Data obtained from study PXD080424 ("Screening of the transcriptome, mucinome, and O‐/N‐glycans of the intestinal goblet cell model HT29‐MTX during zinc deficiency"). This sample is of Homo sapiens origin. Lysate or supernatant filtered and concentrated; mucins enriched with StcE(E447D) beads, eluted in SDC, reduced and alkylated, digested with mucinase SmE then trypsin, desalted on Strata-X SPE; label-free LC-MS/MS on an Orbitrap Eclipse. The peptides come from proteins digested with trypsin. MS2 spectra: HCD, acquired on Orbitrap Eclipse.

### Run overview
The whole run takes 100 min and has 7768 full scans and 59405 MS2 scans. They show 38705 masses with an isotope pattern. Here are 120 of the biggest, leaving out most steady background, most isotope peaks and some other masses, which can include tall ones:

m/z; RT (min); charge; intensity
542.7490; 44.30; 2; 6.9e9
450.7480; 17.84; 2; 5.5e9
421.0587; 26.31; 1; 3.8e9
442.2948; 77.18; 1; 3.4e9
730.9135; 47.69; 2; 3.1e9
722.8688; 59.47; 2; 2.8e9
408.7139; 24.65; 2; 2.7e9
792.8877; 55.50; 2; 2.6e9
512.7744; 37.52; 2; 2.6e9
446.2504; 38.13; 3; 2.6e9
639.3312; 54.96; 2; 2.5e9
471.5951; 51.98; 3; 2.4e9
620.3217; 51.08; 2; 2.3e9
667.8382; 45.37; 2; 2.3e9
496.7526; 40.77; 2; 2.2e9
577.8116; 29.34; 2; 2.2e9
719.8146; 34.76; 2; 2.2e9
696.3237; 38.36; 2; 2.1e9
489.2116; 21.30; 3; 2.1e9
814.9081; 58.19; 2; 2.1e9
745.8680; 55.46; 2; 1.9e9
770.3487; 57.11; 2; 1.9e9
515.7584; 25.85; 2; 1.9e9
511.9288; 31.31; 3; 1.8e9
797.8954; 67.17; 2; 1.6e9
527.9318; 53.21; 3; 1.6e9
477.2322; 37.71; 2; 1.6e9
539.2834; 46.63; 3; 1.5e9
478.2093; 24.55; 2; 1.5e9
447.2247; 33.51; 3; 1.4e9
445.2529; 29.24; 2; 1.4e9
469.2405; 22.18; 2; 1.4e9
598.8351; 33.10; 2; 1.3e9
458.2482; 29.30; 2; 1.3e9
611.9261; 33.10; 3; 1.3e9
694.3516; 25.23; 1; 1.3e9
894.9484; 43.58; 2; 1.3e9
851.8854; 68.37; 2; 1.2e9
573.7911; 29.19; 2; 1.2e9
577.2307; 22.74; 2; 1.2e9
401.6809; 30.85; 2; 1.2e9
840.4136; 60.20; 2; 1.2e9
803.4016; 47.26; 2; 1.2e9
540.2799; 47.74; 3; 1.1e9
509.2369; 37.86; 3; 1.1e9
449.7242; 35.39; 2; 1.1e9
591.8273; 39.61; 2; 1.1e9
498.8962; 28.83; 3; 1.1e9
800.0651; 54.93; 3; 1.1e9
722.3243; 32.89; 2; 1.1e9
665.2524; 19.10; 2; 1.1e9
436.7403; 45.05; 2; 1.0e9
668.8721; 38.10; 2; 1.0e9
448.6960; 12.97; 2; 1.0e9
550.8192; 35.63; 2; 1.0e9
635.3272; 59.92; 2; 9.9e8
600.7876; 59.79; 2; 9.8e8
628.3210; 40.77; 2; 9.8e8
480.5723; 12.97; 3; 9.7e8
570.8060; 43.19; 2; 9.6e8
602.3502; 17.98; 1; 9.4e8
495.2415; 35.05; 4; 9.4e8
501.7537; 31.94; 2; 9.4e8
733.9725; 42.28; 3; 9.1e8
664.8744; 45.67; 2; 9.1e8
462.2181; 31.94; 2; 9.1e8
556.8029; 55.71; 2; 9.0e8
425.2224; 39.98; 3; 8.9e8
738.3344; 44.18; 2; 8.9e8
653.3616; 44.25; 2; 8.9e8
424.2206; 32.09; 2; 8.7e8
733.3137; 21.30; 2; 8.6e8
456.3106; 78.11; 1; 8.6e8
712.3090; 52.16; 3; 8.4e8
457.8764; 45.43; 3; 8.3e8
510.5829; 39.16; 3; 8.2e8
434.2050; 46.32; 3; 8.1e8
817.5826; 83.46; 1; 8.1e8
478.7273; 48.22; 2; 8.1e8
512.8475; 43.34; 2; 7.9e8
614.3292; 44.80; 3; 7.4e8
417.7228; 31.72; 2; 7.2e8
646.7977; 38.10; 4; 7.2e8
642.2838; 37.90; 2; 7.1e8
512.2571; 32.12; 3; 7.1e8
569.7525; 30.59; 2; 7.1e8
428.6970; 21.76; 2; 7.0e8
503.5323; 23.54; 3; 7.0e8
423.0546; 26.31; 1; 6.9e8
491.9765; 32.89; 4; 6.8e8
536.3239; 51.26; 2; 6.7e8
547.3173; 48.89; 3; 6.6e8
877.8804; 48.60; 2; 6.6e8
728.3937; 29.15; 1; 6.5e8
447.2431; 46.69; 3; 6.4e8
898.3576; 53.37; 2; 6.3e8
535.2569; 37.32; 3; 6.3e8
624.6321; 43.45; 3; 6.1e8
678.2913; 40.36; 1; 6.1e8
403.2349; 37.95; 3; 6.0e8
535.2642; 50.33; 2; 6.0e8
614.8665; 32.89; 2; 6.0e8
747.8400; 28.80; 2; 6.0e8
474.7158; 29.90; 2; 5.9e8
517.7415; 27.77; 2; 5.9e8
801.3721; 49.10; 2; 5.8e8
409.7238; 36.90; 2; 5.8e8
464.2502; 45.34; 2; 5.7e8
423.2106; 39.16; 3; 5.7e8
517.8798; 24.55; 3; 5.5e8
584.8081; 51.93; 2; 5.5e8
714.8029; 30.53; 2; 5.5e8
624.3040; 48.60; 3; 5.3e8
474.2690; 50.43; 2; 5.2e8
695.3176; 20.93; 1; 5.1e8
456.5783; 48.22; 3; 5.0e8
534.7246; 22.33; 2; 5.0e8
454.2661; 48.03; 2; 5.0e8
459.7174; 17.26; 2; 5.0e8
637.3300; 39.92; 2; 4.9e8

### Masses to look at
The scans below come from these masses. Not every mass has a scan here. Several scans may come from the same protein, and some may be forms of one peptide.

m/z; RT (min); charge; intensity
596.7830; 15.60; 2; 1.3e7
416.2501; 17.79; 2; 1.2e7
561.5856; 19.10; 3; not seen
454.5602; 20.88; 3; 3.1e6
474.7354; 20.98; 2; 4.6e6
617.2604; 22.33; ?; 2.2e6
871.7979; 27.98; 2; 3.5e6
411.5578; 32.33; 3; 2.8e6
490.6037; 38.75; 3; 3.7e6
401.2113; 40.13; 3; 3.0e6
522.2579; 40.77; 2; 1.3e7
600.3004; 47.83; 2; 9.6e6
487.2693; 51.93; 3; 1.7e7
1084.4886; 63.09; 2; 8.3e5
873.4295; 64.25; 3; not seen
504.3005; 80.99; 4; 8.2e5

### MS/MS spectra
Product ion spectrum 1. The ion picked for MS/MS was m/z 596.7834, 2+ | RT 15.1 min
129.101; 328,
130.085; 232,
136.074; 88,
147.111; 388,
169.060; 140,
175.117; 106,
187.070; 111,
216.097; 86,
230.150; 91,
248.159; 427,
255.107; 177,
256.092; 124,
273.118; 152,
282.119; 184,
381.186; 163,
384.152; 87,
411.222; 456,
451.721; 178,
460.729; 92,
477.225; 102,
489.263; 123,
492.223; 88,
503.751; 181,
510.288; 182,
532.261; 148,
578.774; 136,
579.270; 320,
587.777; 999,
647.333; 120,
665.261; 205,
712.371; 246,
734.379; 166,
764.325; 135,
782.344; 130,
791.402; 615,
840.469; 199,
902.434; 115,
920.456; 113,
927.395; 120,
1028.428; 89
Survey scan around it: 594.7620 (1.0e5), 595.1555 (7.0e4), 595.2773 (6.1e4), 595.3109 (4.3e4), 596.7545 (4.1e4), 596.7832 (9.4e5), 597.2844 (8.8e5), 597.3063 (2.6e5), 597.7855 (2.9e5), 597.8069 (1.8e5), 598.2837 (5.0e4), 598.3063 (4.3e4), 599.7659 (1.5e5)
Peptide: EGSQGSHVYTK (prob. 99%)
Peak identities: y1 147.111, y2 248.159, y3 411.222, y4 510.288, y6 734.379, y7 791.402, y9++ 503.751, y10++ 532.261, b2 187.070, b8 782.344, y1-H2O 129.101, y1-NH3 130.085, y2-H2O 230.150, y8-NH3 902.434, y8-NH3++ 451.721, b2-H2O 169.060, b3-H2O 256.092, b4-H2O 384.152, b7-H2O 665.261, b8-H2O 764.325, b9-H2O 927.395, b10-H2O 1028.428, parent-H2O++ 587.777, SQ internal 216.097, GSQ-H2O internal 255.107, GSQ internal 273.118, GSH internal 282.119, GSHV internal 381.186, Imm-Y 136.074

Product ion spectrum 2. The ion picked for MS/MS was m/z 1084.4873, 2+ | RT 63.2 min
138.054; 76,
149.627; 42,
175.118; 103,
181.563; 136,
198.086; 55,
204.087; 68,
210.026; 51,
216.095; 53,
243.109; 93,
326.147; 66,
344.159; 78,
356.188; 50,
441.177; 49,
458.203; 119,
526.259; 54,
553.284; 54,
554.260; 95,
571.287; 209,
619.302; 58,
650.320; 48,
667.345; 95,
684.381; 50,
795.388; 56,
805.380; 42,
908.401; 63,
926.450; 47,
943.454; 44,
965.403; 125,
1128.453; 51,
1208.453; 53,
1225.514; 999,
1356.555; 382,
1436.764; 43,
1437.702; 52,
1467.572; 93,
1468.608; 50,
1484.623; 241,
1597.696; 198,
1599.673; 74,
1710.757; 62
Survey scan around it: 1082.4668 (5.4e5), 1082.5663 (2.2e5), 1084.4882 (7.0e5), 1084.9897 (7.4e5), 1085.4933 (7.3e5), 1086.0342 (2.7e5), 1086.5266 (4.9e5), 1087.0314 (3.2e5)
Peptide: NTQNLLQMPYGCGEQNMAR (prob. 99%)
Peak identities: y1 175.118, y5 619.302, y9 965.403, y10 1128.453, y11 1225.514, y12 1356.555, y13 1484.623, y14 1597.696, y15 1710.757, b2 216.095, b3 344.159, b4 458.203, b5 571.287, b8 943.454, y13-NH3 1467.572, b2-H2O 198.086, b3-H2O 326.147, b4-NH3 441.177, b5-H2O 553.284, b5-NH3 554.260, b6-NH3 667.345, b7-NH3 795.388, b8-NH3 926.450, QN internal 243.109

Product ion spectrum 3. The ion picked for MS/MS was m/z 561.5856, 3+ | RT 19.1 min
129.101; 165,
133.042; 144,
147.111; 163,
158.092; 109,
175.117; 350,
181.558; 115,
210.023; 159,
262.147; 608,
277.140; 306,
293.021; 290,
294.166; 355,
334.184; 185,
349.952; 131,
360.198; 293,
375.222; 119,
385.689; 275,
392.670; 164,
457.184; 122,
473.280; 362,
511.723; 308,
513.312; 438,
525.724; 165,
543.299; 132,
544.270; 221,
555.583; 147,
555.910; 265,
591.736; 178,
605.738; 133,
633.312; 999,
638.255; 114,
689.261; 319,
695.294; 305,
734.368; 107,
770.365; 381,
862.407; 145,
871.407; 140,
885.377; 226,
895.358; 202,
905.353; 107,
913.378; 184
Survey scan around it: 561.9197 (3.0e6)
Peptide: HRPC(cam)TC(cam)THC(cam)IGQR (prob. 99%)
Peak identities: y1 175.117, y3 360.198, y4 473.280, y5 633.312, y6 770.365, y6++ 385.689, y7 871.407, y11++ 695.294, b2 294.166, b7 913.378, b7++ 457.184, b8++ 525.724, b9++ 605.738, y1-NH3 158.092, y10-NH3++ 638.255, b2-NH3 277.140, b7-H2O 895.358, a7 885.377, parent-H2O+++ 555.583, parent-NH3+++ 555.910, Imm-C(cam) 133.042

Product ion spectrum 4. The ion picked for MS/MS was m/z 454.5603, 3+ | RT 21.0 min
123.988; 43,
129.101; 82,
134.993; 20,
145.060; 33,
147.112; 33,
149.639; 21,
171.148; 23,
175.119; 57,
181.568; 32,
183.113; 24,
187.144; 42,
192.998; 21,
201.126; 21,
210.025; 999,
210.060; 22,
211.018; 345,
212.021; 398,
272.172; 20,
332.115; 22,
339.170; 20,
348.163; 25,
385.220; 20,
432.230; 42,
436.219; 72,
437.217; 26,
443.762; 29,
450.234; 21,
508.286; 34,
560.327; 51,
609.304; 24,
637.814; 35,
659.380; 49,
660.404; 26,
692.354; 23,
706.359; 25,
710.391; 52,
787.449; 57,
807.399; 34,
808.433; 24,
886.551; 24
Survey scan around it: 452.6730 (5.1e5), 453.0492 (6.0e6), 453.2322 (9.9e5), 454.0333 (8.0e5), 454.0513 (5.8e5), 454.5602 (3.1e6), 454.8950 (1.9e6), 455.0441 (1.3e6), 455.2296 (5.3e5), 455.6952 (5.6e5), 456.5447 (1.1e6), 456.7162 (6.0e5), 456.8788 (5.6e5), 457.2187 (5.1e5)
Peptide: SGSDEVQVKQER (prob. 90%)
Peak identities: y1 175.119, y5 659.380, y6 787.449, y7++ 443.762, y8++ 508.286, y10++ 609.304, y11++ 637.814, b2 145.060, y6-H2O++ 385.220

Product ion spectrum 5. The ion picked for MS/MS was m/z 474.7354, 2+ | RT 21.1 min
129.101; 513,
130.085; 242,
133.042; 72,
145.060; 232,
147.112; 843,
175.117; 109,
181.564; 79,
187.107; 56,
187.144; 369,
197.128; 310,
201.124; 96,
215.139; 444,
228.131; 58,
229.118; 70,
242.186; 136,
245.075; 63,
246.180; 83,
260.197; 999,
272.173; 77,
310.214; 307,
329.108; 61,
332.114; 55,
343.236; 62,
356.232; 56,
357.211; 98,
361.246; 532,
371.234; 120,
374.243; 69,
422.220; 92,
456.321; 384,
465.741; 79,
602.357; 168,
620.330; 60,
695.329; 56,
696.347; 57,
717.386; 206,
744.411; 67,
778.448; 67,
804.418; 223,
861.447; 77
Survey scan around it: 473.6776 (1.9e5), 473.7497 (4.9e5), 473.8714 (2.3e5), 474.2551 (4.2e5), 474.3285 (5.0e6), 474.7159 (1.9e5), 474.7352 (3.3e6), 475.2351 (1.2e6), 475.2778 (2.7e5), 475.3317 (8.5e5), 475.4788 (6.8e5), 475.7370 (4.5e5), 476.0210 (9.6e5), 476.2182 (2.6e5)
Compared with scan 4, this peptide measures about 413.20 Da lighter. Recurring here: scan 4's b2. Shifted by that mass: that scan's y5 to 246.180 (y2 here), y6 to 374.243 (y3 here).
Peptide: SGSDEVQVK (prob. 99%)
Peak identities: y1 147.112, y2 246.180, y3 374.243, y5 602.357, y6 717.386, y7 804.418, y8 861.447, b2 145.060, y1-NH3 130.085, y3-H2O 356.232, y3-NH3 357.211, y8-H2O++ 422.220, b4-H2O 329.108, parent-H2O++ 465.741, SDE internal 332.114

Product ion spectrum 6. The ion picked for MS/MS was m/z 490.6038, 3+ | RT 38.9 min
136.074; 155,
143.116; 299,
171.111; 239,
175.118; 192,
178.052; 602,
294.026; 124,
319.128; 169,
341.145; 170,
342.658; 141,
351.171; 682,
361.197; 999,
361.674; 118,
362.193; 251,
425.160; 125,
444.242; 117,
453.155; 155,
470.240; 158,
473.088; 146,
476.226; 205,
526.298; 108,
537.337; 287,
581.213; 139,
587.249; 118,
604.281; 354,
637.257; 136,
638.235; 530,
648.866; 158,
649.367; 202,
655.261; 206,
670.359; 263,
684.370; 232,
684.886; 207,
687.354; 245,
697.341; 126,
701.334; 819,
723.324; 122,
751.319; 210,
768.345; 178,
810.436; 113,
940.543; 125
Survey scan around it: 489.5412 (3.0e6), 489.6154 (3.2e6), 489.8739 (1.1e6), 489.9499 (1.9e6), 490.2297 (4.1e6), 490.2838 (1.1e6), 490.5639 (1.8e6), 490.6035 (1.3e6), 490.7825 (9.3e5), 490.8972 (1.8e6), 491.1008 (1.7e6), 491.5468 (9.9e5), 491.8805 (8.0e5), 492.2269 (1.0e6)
Peptide: NRPGVYISLSAHR (prob. 90%)
Peak identities: y1 175.118, y4 470.240, y6 670.359, b6 687.354, b8++ 444.242, b3-NH3 351.171, Imm-Y 136.074

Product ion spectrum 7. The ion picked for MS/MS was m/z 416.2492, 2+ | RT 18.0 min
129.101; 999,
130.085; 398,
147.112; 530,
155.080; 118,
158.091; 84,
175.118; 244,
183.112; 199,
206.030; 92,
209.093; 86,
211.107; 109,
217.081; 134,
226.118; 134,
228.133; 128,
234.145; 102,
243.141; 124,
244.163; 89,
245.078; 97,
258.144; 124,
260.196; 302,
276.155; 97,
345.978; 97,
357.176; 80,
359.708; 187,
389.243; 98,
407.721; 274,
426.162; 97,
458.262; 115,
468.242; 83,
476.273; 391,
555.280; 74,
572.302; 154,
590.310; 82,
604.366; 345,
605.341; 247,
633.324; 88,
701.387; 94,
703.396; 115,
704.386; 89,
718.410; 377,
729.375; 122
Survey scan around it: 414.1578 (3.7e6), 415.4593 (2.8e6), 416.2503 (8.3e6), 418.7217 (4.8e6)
Peptide: KNISEIK (prob. 55%); or KLNESLK (prob. 30%); or LNKSELK (prob. 5%)
The evidence is split between these peptides.
Peak identities for the leading candidate: y1 147.112, y2 260.196, y3 389.243, y4 476.273, y6 703.396, b2 243.141, b5 572.302, y1-H2O 129.101, y1-NH3 130.085, y4-H2O 458.262, b2-NH3 226.118, b5-NH3 555.280

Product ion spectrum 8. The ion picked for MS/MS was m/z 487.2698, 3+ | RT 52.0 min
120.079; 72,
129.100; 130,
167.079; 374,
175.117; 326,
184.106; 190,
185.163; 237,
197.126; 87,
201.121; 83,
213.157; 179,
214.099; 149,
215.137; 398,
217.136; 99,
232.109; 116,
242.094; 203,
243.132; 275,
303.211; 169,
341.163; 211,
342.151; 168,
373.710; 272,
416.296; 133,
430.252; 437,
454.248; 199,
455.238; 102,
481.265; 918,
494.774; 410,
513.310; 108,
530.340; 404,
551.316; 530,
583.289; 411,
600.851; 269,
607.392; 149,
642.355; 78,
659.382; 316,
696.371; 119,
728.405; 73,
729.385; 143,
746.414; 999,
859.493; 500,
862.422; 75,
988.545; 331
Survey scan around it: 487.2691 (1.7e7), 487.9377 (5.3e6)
Peptide: QMVLELSENLKR (prob. 99%)
Peak identities: y1 175.117, y2 303.211, y3 416.296, y4 530.340, y5 659.382, y6 746.414, y6++ 373.710, y7 859.493, y7++ 430.252, y8 988.545, y8++ 494.774, y9++ 551.316, y10++ 600.851, y4-NH3 513.310, y5-NH3 642.355, y6-H2O 728.405, y6-NH3 729.385, b2-H2O 242.094, b3-H2O 341.163, b3-NH3 342.151, b4-H2O 454.248, b5-H2O 583.289, b6-H2O 696.371, a2 232.109, parent-H2O+++ 481.265, VL-CO internal 185.163, LS internal 201.121, VL internal 213.157, LE-CO internal 215.137, LE internal 243.132

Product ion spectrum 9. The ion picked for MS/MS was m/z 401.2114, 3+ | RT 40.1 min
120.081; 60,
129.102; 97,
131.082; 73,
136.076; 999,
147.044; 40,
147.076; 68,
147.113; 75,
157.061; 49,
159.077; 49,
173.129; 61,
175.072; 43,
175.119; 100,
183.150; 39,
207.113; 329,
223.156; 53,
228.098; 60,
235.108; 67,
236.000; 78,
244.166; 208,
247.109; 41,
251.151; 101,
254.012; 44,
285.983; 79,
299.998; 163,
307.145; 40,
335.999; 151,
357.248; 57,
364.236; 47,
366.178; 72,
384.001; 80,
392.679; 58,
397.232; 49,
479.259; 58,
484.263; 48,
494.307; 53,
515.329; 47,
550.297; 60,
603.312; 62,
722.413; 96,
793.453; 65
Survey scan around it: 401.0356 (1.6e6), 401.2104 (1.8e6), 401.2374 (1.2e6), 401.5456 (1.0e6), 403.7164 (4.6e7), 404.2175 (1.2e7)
Peptide: YASINAHRNR (prob. 60%)
Peak identities: y1 175.119, y8++ 484.263, b2 235.108, a2 207.113, Imm-Y 136.076

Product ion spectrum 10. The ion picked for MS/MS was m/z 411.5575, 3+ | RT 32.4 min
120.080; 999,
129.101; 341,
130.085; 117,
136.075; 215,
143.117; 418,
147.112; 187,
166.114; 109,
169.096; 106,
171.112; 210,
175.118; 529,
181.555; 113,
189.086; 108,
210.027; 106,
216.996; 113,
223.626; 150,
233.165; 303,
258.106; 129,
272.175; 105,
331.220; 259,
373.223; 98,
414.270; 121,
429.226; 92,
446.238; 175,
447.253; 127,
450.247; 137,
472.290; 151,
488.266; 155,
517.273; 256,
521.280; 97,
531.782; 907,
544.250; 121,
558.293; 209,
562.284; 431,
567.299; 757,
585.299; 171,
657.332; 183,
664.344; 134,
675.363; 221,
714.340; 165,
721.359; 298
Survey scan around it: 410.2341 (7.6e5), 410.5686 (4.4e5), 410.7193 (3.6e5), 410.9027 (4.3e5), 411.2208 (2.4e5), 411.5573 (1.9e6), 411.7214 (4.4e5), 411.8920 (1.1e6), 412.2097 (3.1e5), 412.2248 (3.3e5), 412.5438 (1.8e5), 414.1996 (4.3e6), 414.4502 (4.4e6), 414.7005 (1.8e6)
Peptide: VASSTLLDDRR (prob. 99%)
Peak identities: y1 175.118, y2 331.220, y2++ 166.114, y3 446.238, y3++ 223.626, y8++ 488.266, y9++ 531.782, y10++ 567.299, b2 171.112, y3-NH3 429.226, y4-NH3 544.250, y5-NH3 657.332, y10-H2O++ 558.293, a2 143.117, ST internal 189.086

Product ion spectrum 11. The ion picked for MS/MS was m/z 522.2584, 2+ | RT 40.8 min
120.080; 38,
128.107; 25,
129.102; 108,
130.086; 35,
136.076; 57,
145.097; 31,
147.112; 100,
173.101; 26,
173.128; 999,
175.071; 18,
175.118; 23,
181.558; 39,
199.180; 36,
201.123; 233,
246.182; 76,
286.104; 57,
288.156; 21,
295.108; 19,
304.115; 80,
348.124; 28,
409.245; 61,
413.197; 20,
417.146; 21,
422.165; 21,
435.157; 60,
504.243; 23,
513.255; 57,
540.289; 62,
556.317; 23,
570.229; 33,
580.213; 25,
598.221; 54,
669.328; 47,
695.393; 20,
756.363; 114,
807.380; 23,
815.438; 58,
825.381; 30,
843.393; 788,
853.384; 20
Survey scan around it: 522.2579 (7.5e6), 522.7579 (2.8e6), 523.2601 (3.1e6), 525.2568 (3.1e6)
Peptide: SLSSEMYVK (prob. 99%)
Peak identities: y1 147.112, y2 246.182, y3 409.245, y4 540.289, y5 669.328, y6 756.363, y7 843.393, b2 201.123, b3 288.156, y1-H2O 129.102, y1-NH3 130.086, y7-H2O 825.381, y7-H2O++ 413.197, a2 173.128, parent-H2O++ 513.255, SS internal 175.071, SSE-H2O internal 286.104, SSE internal 304.115, SEM internal 348.124, SSEM internal 435.157, Imm-Y 136.076

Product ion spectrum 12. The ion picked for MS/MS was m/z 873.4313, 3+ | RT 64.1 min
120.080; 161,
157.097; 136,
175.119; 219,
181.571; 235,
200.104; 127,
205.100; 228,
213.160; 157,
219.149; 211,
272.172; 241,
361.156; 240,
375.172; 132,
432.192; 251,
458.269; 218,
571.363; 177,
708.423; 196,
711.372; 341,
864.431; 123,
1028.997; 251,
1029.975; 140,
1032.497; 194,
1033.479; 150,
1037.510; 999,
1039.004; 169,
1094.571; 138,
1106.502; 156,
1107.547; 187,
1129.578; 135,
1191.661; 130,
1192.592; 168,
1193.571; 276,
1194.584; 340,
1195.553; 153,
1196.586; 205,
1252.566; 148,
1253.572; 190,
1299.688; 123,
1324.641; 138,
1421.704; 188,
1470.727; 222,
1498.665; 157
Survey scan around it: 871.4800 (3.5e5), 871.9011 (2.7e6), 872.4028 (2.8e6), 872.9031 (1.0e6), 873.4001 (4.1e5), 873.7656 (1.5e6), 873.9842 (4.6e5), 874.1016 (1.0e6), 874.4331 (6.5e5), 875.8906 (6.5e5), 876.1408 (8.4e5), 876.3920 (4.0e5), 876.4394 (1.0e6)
Peptide: TMQALPYNTQGNSNNYLHLSVPR (prob. 90%)
Peak identities: y1 175.119, y2 272.172, y4 458.269, y5 571.363, y6 708.423, y11 1299.688, y13 1470.727, y18++ 1037.510, y20++ 1129.578, b3 361.156, b4 432.192, y18-NH3++ 1028.997, a2 205.100, QA internal 200.104

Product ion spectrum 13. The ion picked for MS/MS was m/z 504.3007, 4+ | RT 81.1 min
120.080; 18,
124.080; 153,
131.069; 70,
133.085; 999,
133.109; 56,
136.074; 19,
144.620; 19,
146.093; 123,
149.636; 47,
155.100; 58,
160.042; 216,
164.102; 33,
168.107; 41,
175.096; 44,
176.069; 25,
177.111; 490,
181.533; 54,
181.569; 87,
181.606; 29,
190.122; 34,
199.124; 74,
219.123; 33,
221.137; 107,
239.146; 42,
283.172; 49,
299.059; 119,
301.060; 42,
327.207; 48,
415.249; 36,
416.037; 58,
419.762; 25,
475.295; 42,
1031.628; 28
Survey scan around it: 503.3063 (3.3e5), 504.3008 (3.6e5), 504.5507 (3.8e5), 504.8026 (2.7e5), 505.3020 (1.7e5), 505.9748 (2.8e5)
Peptide: no reliable match

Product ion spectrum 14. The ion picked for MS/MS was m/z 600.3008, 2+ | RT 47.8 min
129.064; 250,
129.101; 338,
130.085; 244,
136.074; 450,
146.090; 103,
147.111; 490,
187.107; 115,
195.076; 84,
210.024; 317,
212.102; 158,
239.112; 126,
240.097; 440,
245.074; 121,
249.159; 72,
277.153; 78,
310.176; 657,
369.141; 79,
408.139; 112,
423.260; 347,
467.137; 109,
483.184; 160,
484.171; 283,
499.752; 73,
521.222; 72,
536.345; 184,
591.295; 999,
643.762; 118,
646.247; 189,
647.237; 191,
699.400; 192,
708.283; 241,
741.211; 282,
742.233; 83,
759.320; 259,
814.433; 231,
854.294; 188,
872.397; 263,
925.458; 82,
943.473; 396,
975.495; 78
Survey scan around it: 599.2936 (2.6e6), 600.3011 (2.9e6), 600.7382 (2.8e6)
Peptide: QQEDYLLYK (prob. 99%)
Peak identities: y1 147.111, y2 310.176, y3 423.260, y4 536.345, y5 699.400, y6 814.433, y7 943.473, y1-H2O 129.101, y1-NH3 130.085, y7-H2O 925.458, b2-H2O 239.112, b2-NH3 240.097, b3-NH3 369.141, b4-H2O 483.184, b4-NH3 484.171, b5-H2O 646.247, b5-NH3 647.237, b6-H2O 759.320, parent-H2O++ 591.295, ED internal 245.074, YL-CO internal 249.159, YL internal 277.153, EDY internal 408.139, EDYL internal 521.222, Imm-Y 136.074

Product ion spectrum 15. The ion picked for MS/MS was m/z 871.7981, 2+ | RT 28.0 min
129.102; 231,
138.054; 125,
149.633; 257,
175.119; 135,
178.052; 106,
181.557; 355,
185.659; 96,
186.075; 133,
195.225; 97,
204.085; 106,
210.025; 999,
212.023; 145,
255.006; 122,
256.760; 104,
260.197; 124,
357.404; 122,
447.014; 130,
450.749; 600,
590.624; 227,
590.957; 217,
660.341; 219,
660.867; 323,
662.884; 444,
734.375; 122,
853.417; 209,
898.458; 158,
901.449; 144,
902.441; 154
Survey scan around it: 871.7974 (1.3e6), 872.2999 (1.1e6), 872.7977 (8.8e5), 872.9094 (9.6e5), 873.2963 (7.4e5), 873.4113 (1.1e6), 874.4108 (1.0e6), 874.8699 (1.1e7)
Peptide: unknown

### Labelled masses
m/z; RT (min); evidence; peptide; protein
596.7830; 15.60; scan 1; EGSQGSHVYTK; A2M of Bos taurus, a contaminant
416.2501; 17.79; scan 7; KNISEIK (uncertain); -
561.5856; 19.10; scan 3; HRPC(cam)TC(cam)THC(cam)IGQR; ST3GAL1
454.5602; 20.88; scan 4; SGSDEVQVKQER; C3 of Bos taurus, a contaminant
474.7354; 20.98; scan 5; SGSDEVQVK; C3 of Bos taurus, a contaminant
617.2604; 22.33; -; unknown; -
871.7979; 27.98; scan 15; unknown; -
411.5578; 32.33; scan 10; VASSTLLDDRR; USO1
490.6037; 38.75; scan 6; NRPGVYISLSAHR; PRSS22
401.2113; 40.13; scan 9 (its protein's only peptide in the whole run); YASINAHRNR (uncertain); TTBK2, if the peptide is right (rests on one peptide)
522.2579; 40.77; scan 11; SLSSEMYVK; F5
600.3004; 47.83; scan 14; QQEDYLLYK; RARRES1
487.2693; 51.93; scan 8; QMVLELSENLKR; ST3GAL1
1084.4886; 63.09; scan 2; NTQNLLQMPYGCGEQNMAR; A2M of Bos taurus, a contaminant
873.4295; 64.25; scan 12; TMQALPYNTQGNSNNYLHLSVPR; C3 of Bos taurus, a contaminant
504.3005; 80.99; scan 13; unknown; -

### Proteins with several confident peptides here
- Scans 1 and 2: 2 peptides of Alpha-2-macroglobulin (A2M, Q7SIH1, Bos taurus), a common contaminant. These scans cover residues 998-1016 and 1174-1184 of its 1510 residues.
- Scans 3 and 8: 2 peptides of CMP-N-acetylneuraminate-beta-galactosamide-alpha-2,3-sialyltransferase 1 (ST3GAL1, Q11201). These scans cover residues 41-52 and 56-68 of its 340 residues.
- Scans 4, 5 and 12: 3 peptides of Complement C3 (C3, Q2UVX4, Bos taurus), a common contaminant. These scans cover residues 438-460 and 1569-1580 of its 1661 residues.